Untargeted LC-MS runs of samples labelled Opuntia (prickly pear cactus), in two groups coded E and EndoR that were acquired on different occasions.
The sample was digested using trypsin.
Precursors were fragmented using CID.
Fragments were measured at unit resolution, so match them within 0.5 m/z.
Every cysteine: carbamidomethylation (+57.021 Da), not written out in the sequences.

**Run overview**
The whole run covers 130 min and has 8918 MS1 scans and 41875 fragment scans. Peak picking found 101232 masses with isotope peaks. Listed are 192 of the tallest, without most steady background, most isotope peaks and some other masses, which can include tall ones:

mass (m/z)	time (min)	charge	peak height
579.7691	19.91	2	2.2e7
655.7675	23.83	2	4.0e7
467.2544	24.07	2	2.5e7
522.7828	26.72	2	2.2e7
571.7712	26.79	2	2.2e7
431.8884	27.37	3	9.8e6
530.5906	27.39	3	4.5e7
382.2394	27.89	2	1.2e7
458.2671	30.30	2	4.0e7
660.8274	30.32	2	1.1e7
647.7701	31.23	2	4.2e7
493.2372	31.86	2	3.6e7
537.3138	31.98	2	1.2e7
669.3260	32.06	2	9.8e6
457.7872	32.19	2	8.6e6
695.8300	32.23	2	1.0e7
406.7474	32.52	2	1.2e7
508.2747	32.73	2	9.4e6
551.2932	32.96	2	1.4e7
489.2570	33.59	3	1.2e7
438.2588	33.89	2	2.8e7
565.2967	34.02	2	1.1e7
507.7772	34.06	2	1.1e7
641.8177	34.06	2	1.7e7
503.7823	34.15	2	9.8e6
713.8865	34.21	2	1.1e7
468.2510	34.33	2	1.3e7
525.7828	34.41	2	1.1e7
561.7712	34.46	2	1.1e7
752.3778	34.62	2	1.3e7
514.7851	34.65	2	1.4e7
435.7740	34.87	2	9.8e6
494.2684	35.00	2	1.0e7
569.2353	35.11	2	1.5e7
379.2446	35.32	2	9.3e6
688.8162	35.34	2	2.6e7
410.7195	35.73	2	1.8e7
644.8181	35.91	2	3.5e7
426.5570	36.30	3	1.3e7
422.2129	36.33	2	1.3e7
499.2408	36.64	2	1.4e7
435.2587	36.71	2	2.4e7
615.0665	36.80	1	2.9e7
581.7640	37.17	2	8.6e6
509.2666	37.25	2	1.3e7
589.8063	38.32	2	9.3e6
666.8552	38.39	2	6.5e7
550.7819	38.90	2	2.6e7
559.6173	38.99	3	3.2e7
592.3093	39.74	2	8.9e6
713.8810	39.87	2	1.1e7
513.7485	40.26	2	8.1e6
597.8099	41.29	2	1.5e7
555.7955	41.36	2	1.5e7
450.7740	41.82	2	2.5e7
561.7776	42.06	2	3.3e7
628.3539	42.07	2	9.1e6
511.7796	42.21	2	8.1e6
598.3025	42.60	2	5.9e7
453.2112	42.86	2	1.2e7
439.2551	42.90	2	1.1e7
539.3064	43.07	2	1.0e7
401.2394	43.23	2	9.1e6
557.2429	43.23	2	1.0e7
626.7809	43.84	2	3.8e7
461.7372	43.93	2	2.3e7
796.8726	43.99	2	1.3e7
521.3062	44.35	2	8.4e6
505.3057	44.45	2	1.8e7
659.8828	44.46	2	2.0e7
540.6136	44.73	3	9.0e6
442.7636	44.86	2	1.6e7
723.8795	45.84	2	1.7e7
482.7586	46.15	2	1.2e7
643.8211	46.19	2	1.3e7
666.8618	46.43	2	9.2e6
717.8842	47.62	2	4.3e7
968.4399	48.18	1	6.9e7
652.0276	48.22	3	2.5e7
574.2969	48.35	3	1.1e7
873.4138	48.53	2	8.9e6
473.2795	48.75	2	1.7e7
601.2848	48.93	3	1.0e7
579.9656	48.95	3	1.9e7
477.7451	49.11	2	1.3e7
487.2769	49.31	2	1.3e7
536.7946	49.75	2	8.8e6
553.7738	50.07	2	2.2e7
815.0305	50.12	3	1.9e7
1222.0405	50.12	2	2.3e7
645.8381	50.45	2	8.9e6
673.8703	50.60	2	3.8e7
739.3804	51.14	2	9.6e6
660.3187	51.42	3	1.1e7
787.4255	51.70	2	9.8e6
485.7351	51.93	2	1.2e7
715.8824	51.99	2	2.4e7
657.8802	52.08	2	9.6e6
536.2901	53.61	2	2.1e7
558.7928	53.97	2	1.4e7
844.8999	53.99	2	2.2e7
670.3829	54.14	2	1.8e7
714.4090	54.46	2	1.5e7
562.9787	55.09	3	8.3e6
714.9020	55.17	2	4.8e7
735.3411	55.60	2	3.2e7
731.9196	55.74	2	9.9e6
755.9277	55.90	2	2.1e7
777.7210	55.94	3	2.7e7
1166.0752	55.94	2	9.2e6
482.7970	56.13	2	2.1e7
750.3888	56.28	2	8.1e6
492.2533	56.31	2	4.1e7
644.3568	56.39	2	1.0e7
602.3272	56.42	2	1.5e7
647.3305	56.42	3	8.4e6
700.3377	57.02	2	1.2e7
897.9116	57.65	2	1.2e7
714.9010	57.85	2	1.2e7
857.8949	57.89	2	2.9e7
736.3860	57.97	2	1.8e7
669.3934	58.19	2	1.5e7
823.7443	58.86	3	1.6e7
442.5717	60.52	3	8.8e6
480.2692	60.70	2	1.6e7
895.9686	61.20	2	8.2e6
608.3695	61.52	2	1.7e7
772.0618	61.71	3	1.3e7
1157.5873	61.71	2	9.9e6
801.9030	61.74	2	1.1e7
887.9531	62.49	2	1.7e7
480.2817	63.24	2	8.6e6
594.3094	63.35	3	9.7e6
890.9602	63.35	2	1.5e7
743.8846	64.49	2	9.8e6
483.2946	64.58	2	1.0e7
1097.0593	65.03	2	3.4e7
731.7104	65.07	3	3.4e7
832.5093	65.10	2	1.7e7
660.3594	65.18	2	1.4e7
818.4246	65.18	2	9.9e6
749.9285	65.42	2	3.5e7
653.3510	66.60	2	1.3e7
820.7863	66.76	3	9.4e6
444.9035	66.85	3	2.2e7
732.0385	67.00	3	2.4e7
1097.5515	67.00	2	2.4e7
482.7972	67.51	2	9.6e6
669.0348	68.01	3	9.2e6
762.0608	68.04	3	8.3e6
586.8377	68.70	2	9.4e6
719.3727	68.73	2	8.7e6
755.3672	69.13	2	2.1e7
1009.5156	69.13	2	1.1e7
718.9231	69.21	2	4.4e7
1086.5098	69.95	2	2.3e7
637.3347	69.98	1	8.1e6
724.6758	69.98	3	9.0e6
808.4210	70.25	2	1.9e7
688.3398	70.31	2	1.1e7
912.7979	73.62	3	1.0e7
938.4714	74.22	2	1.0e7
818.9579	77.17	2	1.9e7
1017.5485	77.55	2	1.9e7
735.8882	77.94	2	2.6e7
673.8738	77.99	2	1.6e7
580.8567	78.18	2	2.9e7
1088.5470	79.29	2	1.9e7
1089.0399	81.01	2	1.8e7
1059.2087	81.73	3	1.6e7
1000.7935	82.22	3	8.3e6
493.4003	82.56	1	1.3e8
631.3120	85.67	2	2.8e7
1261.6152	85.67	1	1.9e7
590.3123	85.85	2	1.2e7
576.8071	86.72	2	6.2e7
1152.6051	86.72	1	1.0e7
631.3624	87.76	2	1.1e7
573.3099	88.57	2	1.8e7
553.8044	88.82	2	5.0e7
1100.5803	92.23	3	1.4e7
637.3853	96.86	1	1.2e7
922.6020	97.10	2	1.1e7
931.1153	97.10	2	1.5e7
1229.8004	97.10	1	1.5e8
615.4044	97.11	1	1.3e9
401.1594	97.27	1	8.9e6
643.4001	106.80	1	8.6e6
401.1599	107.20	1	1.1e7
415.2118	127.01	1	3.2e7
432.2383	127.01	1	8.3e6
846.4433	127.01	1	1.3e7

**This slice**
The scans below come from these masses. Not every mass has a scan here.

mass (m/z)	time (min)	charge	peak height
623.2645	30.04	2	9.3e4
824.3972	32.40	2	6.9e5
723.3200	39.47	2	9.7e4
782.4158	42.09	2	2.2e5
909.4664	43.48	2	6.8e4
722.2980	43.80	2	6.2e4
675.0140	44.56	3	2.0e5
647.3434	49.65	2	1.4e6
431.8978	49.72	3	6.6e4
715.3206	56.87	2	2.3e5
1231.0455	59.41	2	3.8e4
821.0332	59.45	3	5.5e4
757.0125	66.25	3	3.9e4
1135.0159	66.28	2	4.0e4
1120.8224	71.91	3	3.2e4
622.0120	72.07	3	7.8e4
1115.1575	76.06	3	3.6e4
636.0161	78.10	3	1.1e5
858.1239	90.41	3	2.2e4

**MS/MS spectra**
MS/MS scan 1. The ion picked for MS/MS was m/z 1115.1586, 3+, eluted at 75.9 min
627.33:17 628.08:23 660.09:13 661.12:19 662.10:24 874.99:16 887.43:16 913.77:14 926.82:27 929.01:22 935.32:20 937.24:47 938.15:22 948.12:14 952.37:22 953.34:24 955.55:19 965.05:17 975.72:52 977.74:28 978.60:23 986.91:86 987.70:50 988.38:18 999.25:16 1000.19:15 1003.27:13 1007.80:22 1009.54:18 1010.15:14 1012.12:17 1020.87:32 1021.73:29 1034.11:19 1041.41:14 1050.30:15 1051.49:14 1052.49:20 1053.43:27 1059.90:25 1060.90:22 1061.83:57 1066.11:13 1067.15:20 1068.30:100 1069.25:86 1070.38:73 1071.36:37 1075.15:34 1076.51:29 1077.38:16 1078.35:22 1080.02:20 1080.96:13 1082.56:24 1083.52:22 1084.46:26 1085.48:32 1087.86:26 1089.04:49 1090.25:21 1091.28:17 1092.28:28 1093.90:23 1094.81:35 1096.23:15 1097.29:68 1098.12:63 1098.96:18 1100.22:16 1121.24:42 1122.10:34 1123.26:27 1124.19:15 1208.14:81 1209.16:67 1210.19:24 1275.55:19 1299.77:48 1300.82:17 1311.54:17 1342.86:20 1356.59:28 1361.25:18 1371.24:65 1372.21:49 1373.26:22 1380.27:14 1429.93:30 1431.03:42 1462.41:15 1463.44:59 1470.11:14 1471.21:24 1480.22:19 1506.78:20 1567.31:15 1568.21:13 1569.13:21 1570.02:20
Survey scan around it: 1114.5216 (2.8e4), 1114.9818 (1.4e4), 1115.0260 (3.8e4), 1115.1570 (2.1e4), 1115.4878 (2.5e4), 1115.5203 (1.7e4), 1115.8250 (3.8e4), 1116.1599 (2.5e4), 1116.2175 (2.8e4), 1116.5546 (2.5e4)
Identified fragments:
mz,ion
937.24,b17 2+
986.91,b18 2+
999.25,b9
1068.30,b19 2+
1075.15,y19 2+
1121.24,y10
1122.10,y10 13C
1208.14,y11
1209.16,y11 13C
1275.55,b23 2+
1371.24,y12
1372.21,y12 13C
Best hit: DGDQDNPEKVPDFVEGMVYSPTEAVCMTGR
Posterior probability: 0.90

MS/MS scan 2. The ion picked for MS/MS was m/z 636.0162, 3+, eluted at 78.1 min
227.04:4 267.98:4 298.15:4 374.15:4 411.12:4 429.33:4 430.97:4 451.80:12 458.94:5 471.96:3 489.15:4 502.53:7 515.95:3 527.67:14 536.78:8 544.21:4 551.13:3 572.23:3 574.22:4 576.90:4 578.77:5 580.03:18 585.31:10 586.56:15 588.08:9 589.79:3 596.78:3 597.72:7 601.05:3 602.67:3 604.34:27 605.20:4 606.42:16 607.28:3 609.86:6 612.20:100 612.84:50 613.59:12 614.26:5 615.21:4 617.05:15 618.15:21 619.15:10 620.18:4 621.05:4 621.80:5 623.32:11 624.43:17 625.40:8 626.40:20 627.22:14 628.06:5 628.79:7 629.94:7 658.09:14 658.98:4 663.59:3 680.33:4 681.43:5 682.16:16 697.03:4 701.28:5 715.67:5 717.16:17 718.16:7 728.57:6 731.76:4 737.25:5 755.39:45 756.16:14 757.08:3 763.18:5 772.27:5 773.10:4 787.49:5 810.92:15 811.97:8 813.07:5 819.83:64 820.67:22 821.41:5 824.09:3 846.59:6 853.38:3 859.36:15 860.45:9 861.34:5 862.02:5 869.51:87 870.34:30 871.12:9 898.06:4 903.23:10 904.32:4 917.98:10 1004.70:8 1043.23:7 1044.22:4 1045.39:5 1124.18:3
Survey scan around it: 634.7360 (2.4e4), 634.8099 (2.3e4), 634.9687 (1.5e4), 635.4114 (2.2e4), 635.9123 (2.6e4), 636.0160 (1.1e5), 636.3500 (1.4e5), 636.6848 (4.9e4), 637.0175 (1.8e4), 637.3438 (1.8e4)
Identified fragments:
mz,ion
267.98,b3
451.80,b8 2+
489.15,y4
536.78,b10-H2O 2+
544.21,b5
580.03,y15 3+
604.34,y5
605.20,y5 13C
612.20,y16 3+
658.09,b6
658.98,b6 13C
682.16,y12 2+
717.16,y6
718.16,y6 13C
755.39,y13 2+ or b7
810.92,y14-H2O 2+
819.83,y14 2+
869.51,y15 2+
917.98,y16 2+
Best hit: APVEFNPFTSVLDTLKK
Posterior probability: 0.99

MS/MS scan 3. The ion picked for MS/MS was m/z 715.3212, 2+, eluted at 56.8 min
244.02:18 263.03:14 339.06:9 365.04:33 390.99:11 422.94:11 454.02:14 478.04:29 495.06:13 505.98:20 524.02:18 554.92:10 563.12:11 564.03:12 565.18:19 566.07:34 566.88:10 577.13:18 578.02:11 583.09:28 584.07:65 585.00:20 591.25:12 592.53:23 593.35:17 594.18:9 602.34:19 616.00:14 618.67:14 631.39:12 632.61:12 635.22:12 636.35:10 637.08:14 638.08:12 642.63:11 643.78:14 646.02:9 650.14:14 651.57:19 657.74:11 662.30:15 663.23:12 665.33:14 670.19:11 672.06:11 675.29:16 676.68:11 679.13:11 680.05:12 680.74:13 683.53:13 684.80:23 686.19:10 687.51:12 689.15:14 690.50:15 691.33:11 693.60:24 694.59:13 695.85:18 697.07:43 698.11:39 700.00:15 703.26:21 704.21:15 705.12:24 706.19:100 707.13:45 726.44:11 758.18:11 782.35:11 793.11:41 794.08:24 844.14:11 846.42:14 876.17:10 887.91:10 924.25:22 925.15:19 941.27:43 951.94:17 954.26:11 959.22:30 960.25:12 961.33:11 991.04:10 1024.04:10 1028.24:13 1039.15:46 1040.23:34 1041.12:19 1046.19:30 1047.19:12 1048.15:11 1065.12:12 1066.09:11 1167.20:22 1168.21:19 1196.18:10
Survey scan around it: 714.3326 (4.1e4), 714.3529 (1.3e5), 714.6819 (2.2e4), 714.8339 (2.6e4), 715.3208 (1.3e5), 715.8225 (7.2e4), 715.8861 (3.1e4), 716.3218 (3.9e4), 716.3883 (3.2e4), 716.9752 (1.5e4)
Identified fragments:
mz,ion
263.03,b2
365.04,y3
390.99,b4
478.04,y4
505.98,b5
577.13,y5
584.07,y11 2+
637.08,b6
689.15,y6-NH3
793.11,y7
794.08,y7 13C
924.25,y8
1039.15,y9
1040.23,y9 13C
Best hit: FDGADMSEVIMSK
Posterior probability: 0.99

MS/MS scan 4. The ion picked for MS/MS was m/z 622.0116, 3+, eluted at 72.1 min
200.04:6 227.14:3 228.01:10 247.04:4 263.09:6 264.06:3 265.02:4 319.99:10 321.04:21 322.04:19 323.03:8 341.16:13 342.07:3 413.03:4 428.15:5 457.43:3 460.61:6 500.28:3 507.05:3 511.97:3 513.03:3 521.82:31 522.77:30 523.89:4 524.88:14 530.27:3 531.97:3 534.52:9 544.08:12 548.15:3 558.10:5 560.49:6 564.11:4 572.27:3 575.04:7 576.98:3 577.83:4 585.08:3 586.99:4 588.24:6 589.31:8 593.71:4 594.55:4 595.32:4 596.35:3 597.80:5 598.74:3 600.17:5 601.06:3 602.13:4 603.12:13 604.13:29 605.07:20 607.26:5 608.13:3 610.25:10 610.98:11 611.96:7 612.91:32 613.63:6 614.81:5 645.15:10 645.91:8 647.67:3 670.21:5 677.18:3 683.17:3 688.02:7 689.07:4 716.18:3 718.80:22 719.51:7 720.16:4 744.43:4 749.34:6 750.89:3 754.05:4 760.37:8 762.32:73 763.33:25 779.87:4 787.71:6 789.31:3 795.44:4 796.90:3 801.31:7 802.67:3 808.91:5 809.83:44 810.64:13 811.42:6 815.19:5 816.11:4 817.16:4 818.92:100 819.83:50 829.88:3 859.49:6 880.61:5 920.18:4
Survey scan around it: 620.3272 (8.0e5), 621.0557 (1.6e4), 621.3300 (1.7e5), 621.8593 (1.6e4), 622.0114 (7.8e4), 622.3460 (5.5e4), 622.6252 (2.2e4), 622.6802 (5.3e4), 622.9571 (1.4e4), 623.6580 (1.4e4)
Identified fragments:
mz,ion
228.01,b2
341.16,b3
521.82,b9 2+
524.88,y9 2+
589.31,y10 2+
718.80,y12 2+
762.32,y13 2+
809.83,b14 2+
818.92,y14 2+
Best hit: NLLSFLKPETFQEAVK
Posterior probability: 0.99

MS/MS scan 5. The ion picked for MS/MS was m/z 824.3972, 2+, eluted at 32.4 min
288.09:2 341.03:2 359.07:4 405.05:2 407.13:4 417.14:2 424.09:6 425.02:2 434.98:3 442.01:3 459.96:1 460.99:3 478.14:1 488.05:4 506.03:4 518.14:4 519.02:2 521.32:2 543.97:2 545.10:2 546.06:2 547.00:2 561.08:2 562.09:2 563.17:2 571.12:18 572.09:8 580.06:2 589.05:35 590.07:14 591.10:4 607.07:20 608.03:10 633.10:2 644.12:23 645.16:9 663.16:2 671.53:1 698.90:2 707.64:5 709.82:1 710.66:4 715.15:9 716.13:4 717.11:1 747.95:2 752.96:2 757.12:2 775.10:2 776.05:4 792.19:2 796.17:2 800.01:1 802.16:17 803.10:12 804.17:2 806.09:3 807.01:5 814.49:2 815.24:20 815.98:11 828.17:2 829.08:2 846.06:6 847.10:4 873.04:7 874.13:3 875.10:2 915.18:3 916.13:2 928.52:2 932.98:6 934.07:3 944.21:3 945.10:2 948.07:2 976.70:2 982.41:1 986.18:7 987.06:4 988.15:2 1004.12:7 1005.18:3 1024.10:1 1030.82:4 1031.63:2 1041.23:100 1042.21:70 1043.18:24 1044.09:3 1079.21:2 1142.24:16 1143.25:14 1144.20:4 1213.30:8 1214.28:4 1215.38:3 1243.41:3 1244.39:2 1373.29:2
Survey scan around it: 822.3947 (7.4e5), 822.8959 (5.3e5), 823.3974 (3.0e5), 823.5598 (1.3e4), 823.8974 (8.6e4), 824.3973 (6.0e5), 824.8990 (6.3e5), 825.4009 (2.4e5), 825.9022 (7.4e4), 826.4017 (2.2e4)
Identified fragments:
mz,ion
434.98,b4
488.05,b5-H2O
506.03,b5
589.05,b6-H2O
590.07,b6-H2O 13C
607.07,b6
608.03,b6 13C
644.12,y6
645.16,y6 13C
715.15,y7
716.13,y7 13C
775.10,b8
802.16,y8
815.24,p-H2O 2+
815.98,p-NH3 2+
828.17,b9-H2O
846.06,b9
847.10,b9 13C
873.04,y9
874.13,y9 13C
915.18,b10-H2O
916.13,b10-H2O 13C
932.98,b10
934.07,b10 13C
944.21,y10
945.10,y10 13C
986.18,b11-H2O
987.06,b11-H2O 13C
1004.12,b11
1005.18,b11 13C
1041.23,y11
1042.21,y11 13C
1142.24,y12
1143.25,y12 13C
1213.30,y13
1214.28,y13 13C
1243.41,b14
1244.39,b14 13C
Best hit: FSAEATPAASAPAAEEK
Posterior probability: 0.99

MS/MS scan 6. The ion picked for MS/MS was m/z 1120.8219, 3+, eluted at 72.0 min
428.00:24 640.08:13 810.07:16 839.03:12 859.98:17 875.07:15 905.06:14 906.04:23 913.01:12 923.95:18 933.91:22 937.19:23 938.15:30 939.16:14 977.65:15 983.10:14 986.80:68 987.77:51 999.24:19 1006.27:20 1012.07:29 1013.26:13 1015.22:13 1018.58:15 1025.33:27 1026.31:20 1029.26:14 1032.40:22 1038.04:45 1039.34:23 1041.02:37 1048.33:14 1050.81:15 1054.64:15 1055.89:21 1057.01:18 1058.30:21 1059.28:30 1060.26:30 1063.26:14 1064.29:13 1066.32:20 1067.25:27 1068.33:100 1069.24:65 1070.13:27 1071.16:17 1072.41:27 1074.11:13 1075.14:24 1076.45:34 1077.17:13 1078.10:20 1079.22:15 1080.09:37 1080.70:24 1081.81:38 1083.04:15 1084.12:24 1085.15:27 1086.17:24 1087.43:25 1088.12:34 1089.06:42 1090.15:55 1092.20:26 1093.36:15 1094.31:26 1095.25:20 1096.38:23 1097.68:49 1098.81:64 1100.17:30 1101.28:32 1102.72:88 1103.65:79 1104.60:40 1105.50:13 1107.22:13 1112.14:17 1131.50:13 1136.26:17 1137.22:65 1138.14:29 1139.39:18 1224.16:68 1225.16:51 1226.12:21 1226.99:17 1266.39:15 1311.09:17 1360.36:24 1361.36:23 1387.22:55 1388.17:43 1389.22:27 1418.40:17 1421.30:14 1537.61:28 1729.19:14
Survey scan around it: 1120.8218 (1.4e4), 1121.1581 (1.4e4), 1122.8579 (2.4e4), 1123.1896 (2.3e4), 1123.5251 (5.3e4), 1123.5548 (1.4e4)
Identified fragments:
mz,ion
640.08,y5
810.07,y7
937.19,b17 2+
986.80,b18 2+
999.24,b9
1025.33,y18 2+
1068.33,b19 2+
1102.72,b20-H2O 2+
1131.50,y20 2+
1137.22,y10
1138.14,y10 13C
1224.16,y11
1225.16,y11 13C
1266.39,b23-H2O 2+
1311.09,b24 2+
1360.36,b25 2+
1387.22,y12
1388.17,y12 13C
Best hit: DGDQDNPEKVPDFVEGMVYSPTEAVCM[+15.9949]TGR isolated at M+1
Posterior probability: 0.90

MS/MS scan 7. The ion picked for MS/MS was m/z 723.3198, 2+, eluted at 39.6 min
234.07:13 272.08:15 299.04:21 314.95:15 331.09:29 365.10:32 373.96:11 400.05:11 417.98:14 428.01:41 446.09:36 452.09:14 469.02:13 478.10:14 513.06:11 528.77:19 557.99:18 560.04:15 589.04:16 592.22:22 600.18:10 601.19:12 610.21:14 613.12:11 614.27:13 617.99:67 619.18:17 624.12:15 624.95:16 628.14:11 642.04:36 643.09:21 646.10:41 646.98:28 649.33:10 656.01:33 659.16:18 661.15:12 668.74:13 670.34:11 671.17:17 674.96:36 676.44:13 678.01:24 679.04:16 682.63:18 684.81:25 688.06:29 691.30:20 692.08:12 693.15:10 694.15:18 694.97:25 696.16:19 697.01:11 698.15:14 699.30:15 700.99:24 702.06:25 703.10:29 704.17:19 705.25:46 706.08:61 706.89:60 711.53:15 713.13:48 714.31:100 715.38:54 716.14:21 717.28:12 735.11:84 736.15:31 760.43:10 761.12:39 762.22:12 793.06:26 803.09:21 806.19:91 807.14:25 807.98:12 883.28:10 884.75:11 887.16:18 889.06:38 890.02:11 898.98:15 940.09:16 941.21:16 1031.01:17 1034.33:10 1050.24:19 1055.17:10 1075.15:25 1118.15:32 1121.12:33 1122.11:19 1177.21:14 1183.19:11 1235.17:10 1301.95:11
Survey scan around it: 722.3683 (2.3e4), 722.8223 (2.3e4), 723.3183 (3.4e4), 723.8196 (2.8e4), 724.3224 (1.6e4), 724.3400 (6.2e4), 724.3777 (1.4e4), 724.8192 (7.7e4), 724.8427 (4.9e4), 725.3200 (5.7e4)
Identified fragments:
mz,ion
234.07,y2
365.10,y3
478.10,y4 or a5
706.08,y6
714.31,p-H2O 2+
Best hit: FDGADM[+15.9949]SEVIMSK
Posterior probability: 0.90

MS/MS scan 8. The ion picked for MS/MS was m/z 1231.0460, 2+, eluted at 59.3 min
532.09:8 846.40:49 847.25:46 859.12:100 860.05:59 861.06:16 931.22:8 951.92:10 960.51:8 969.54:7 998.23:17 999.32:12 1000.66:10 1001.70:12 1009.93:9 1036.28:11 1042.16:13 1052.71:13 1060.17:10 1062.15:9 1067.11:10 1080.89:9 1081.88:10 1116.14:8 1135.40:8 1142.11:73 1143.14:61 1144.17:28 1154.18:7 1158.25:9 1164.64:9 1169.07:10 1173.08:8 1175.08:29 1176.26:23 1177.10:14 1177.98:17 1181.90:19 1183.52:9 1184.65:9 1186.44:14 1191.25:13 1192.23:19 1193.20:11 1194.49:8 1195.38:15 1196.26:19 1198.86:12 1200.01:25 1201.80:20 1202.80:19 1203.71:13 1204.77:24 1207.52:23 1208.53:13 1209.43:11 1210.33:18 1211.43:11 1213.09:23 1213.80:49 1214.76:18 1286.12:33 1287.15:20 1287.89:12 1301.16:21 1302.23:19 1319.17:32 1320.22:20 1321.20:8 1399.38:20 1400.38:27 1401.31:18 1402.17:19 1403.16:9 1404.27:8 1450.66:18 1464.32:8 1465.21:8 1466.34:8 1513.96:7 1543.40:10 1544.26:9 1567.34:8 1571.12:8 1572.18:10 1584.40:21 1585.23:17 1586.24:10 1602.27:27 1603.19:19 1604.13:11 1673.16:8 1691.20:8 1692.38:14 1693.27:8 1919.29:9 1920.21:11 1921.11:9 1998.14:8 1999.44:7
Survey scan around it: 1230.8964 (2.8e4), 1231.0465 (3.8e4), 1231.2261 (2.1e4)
Identified fragments:
mz,ion
532.09,y5
859.12,y8
860.05,y8 13C
960.51,y18 2+
1042.16,b10-H2O
1060.17,b10
1067.11,y20 2+
1142.11,y10
1143.14,y10 13C
1175.08,b11
1176.26,b11 13C
1286.12,y12
1287.15,y12 13C
1301.16,b13-H2O
1302.23,b13-H2O 13C
1319.17,b13
1320.22,b13 13C
1584.40,b15-H2O
1585.23,b15-H2O 13C
1602.27,b15
1603.19,b15 13C
Best hit: VLDDVSCTGLDGSPWPDDAEGQK
Posterior probability: 0.99

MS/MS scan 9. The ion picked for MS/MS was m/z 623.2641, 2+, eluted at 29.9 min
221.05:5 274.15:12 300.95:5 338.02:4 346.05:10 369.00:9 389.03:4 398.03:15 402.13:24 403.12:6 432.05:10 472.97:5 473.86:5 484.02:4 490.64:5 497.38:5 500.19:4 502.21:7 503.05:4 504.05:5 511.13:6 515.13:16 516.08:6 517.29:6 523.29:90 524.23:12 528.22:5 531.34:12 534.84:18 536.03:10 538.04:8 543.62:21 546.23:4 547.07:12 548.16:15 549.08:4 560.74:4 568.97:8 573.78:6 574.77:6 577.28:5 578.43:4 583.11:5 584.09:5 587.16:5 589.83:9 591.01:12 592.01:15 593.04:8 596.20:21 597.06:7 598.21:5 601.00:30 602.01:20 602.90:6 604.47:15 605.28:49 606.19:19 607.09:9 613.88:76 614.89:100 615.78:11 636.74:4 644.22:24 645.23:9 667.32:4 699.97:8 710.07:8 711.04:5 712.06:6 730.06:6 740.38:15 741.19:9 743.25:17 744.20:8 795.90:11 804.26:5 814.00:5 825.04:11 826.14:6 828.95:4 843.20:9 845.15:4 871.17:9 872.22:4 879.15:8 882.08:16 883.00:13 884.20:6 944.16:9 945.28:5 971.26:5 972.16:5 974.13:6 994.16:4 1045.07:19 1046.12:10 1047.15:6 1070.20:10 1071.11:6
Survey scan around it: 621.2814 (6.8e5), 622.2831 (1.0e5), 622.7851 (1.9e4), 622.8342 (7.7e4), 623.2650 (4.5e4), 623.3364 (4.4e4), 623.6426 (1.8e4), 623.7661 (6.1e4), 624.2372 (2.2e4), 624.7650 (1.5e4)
Identified fragments:
mz,ion
346.05,b3-H2O
432.05,y3
523.29,y8 2+
547.07,y4
613.88,p-H2O 2+
Best hit: VTYGDYDCPR
Posterior probability: 0.99

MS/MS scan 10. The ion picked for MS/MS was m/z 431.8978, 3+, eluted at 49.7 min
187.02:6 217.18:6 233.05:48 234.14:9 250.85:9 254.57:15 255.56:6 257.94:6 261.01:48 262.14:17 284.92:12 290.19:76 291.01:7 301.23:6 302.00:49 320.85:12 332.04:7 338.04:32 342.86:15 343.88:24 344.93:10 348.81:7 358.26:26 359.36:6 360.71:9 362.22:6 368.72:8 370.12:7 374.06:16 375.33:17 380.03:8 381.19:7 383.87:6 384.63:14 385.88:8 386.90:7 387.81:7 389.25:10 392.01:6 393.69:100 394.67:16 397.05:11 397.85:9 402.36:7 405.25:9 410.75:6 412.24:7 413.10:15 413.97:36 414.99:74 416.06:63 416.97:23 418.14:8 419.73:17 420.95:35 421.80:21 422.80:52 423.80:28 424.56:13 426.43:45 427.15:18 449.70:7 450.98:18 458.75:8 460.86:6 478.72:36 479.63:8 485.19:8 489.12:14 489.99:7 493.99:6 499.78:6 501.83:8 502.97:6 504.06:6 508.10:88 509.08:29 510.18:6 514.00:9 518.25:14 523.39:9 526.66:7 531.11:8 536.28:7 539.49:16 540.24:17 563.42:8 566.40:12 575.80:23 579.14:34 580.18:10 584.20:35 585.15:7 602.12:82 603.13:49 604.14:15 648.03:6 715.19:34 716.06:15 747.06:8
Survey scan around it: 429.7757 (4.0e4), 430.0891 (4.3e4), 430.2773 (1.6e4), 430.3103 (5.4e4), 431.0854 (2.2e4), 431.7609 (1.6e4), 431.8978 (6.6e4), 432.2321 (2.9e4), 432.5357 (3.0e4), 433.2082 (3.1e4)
Identified fragments:
mz,ion
187.02,a2
290.19,y5 2+
302.00,b6 2+
338.04,y2
358.26,b7 2+
375.33,y7 2+
393.69,b8 2+
413.10,b4-NH3 or b9-H2O 2+
450.98,y3
478.72,b10 2+
508.10,y4
509.08,y4 13C
540.24,y10 2+
579.14,y5
580.18,y5 13C
602.12,b6
715.19,b7
716.06,b7 13C
Best hit: TLQSDGLAGLYR
Posterior probability: 0.99

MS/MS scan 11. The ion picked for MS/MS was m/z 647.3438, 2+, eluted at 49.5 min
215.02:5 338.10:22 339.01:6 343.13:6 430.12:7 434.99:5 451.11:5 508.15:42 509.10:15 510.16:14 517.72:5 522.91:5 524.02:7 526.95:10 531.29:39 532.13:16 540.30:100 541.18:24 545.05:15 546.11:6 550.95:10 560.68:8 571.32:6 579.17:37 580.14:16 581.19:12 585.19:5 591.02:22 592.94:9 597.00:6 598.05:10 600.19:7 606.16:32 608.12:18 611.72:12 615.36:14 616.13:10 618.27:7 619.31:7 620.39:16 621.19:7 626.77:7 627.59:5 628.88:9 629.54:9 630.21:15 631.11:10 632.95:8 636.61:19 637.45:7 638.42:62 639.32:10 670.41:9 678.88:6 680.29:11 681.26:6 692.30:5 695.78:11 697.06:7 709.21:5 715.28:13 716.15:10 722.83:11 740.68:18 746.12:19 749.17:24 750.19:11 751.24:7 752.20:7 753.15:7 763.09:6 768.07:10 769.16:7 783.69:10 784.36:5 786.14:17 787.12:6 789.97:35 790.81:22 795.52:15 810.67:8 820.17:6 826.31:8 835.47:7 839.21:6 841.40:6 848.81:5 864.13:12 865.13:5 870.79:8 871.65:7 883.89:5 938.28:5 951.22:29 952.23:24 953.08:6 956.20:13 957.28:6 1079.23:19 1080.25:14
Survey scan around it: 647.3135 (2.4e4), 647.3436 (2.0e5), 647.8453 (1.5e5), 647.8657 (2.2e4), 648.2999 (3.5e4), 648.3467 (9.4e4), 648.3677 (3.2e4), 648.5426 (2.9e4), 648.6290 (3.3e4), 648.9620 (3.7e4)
The same neutral mass as scan 10, in a different charge state and at about the same time. The peaks in common include scan 10's b7, y2, y3, y4, y5 and y10 2+.
Identified fragments:
mz,ion
215.02,b2
338.10,y2
343.13,b3
430.12,b4
451.11,y3
508.15,y4
509.10,y4 13C
526.95,b5-H2O
531.29,y10-H2O 2+
540.30,y10 2+
545.05,b5
546.11,b5 13C
579.17,y5
580.14,y5 13C
585.19,b6-NH3
638.42,p-H2O 2+
692.30,y6
697.06,b7-H2O
715.28,b7
749.17,y7
750.19,y7 13C
786.14,b8
787.12,b8 13C
826.31,b9-NH3
864.13,y8
865.13,y8 13C
938.28,b10-H2O
951.22,y9
956.20,b10
957.28,b10 13C
1079.23,y10
1080.25,y10 13C
Best hit: TLQSDGLAGLYR
Posterior probability: 0.99

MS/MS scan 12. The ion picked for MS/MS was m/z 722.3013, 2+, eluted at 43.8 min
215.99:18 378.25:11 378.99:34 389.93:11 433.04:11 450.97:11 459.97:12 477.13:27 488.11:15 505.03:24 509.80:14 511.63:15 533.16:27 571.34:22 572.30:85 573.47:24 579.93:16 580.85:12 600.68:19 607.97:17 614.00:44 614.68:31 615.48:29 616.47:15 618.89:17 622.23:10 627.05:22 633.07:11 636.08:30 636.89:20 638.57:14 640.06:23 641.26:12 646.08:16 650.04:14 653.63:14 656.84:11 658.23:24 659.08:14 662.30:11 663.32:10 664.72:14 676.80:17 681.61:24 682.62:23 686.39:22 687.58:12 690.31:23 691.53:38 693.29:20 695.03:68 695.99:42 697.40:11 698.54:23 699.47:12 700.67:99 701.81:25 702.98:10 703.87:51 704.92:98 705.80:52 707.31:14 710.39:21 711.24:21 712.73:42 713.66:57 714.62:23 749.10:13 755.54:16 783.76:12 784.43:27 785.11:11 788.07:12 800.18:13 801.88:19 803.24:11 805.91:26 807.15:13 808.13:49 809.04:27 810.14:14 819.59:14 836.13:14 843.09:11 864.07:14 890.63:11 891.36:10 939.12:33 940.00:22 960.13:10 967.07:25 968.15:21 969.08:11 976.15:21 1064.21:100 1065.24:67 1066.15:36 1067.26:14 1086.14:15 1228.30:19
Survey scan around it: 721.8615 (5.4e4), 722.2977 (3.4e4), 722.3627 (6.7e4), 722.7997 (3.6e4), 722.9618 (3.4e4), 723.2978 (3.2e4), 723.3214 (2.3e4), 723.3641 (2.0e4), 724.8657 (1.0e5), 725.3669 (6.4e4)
Identified fragments:
mz,ion
433.04,y3-H2O
450.97,y3
488.11,b5-NH3
505.03,b5
579.93,y4
636.08,b6
658.23,y10 2+
695.03,y5
749.10,b7
808.13,y6
809.04,y6 13C
864.07,b8
939.12,y7
940.00,y7 13C
976.15,b9-NH3
1086.14,y8
Best hit: GANDFMLDEM[+15.9949]ER
Posterior probability: 0.90

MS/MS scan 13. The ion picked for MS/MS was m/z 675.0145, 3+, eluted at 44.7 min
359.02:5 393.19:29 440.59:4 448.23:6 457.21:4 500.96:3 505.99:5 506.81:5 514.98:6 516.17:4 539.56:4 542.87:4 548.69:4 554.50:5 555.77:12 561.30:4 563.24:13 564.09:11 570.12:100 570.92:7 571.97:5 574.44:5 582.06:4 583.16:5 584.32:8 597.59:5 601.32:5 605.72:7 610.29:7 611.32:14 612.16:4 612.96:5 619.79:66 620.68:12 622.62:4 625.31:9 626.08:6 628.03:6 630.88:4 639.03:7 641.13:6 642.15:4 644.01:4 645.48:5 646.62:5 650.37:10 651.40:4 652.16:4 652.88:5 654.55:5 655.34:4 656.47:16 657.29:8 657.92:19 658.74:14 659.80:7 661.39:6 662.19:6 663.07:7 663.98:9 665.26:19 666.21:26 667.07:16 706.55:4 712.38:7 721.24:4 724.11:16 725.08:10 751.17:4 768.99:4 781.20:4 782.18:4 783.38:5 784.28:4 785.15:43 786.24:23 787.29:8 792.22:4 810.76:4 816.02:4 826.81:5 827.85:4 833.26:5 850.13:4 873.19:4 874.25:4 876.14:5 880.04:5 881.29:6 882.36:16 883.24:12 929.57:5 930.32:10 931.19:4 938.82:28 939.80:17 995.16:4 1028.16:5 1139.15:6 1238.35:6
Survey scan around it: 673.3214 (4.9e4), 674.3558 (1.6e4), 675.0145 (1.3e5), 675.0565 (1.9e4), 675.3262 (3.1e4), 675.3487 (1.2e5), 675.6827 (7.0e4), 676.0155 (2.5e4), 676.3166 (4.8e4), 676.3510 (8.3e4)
Identified fragments:
mz,ion
359.02,y3
393.19,y7 2+
555.77,b11 2+
563.24,y10-H2O 2+
619.79,b12 2+
650.37,y12 2+
724.11,b7
781.20,b8
785.15,y7
786.24,y7 13C
882.36,b17 2+
930.32,b18-NH3 2+ or b18-H2O 2+
938.82,b18 2+
1238.35,b12
Best hit: THAVMAIGVDDQPSNQVLK
Posterior probability: 0.99

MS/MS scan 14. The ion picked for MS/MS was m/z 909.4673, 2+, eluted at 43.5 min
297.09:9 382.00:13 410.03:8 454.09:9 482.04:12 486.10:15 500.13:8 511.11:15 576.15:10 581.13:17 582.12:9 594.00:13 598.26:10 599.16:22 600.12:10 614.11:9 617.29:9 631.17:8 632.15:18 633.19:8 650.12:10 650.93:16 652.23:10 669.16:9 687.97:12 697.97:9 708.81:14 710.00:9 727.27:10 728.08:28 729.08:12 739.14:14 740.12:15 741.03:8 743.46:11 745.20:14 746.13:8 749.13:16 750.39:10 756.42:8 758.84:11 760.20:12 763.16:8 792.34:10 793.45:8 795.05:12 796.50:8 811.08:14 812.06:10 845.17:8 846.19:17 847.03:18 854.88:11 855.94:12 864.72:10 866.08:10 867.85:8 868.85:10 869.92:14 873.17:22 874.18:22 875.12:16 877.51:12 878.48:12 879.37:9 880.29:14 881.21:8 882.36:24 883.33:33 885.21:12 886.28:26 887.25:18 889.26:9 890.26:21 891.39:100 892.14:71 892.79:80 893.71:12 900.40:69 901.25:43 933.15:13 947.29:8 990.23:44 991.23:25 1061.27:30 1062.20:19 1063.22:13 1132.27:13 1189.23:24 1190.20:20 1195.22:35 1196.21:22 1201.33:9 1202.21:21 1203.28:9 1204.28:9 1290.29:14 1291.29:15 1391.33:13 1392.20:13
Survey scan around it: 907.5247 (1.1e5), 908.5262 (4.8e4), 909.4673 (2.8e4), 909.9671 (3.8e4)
Identified fragments:
mz,ion
410.03,b4-NH3
500.13,a5
511.11,b5-NH3
669.16,b7-NH3
739.14,b8-H2O
740.12,b8-NH3
741.03,b8-NH3 13C
846.19,y8
885.21,b10
900.40,p-H2O 2+
933.15,y9
990.23,y10
991.23,y10 13C
1061.27,y11
1062.20,y11 13C
1132.27,y12
1189.23,y13
1190.20,y13 13C
1290.29,y14
1391.33,y15
1392.20,y15 13C
Best hit: QQGLTTGAAGSSAEELVAK
Posterior probability: 0.99

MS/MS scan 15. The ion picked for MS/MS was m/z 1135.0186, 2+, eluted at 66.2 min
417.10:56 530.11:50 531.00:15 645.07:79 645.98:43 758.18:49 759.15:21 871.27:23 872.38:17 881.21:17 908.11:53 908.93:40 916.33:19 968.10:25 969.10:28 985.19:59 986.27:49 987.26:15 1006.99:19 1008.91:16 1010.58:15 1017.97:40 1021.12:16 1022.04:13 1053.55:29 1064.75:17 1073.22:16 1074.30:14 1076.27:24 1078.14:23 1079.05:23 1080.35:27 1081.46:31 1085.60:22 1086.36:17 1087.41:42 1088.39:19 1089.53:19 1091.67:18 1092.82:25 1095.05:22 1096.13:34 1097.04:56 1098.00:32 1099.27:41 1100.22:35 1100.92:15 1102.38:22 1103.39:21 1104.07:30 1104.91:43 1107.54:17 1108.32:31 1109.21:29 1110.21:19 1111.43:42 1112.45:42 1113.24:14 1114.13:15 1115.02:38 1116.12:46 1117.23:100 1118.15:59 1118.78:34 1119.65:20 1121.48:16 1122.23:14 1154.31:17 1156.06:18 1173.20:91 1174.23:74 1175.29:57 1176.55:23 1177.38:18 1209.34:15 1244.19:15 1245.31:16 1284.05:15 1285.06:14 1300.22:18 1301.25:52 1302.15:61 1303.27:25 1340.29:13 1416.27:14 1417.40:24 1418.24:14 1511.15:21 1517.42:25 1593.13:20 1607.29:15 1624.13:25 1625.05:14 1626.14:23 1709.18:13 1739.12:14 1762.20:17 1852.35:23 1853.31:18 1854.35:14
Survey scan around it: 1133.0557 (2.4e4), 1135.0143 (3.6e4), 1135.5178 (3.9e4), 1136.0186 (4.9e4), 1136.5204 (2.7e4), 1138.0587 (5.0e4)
Identified fragments:
mz,ion
417.10,y3
530.11,y4
531.00,y4 13C
645.07,y5
645.98,y5 13C
758.18,y6
759.15,y6 13C
871.27,y7
872.38,y7 13C
881.21,y16 2+
968.10,b8
985.19,y8
1017.97,y18 2+
1053.55,y19 2+
1078.14,b10-H2O
1096.13,b10
1116.12,y9
1173.20,y10
1174.23,y10 13C
1244.19,y11
1301.25,y12
1416.27,y13
1517.42,y14
Best hit: YACIDETDGAGMNLLDINQR
Posterior probability: 0.99

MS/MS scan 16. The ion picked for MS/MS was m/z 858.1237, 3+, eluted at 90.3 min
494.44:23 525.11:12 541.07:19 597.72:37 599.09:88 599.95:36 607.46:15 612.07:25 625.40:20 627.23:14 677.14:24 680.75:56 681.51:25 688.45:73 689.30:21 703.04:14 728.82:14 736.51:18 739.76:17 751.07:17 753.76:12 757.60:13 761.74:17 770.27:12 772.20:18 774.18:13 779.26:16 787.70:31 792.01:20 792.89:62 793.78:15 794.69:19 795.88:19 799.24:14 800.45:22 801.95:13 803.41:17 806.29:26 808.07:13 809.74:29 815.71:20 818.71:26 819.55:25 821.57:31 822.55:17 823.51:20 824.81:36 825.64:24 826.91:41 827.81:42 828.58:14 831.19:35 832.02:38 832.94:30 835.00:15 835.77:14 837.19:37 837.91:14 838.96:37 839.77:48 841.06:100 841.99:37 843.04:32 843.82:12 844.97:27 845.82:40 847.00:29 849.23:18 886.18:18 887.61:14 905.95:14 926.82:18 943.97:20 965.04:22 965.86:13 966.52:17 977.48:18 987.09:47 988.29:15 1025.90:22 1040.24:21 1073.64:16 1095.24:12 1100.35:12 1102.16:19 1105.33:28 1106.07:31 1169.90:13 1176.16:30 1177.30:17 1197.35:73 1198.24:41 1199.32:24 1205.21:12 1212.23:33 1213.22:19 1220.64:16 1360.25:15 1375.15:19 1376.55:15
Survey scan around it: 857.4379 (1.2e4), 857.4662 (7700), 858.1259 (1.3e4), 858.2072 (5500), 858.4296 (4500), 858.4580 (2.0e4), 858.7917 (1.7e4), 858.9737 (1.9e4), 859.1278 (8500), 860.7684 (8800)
Identified fragments:
mz,ion
597.72,b11-H2O 2+
599.09,y11 2+
680.75,y12 2+
688.45,b12 2+
844.97,y15 2+
987.09,y9
988.29,y9 13C
1100.35,y10
1105.33,b20 2+
1169.90,b21 2+
1197.35,y11
1198.24,y11 13C
1212.23,b11
1213.22,b11 13C
1360.25,y12
Best hit: LFPADVQIQSIYPLPDIADLESK
Posterior probability: 0.90

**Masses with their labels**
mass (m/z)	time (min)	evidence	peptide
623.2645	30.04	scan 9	VTYGDYDCPR
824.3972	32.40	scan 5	FSAEATPAASAPAAEEK
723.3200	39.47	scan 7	FDGADM[+15.9949]SEVIMSK
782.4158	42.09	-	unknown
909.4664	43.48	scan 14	QQGLTTGAAGSSAEELVAK
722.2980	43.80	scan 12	GANDFMLDEM[+15.9949]ER
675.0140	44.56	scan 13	THAVMAIGVDDQPSNQVLK
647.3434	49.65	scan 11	TLQSDGLAGLYR
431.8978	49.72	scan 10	TLQSDGLAGLYR
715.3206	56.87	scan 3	FDGADMSEVIMSK
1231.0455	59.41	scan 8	VLDDVSCTGLDGSPWPDDAEGQK
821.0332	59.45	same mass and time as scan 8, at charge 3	VLDDVSCTGLDGSPWPDDAEGQK
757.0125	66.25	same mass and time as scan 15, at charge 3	YACIDETDGAGMNLLDINQR
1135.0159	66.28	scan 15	YACIDETDGAGMNLLDINQR
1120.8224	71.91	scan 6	DGDQDNPEKVPDFVEGMVYSPTEAVCM[+15.9949]TGR isolated at M+1
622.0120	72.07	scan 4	NLLSFLKPETFQEAVK
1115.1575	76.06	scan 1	DGDQDNPEKVPDFVEGMVYSPTEAVCMTGR
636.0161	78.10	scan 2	APVEFNPFTSVLDTLKK
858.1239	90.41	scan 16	LFPADVQIQSIYPLPDIADLESK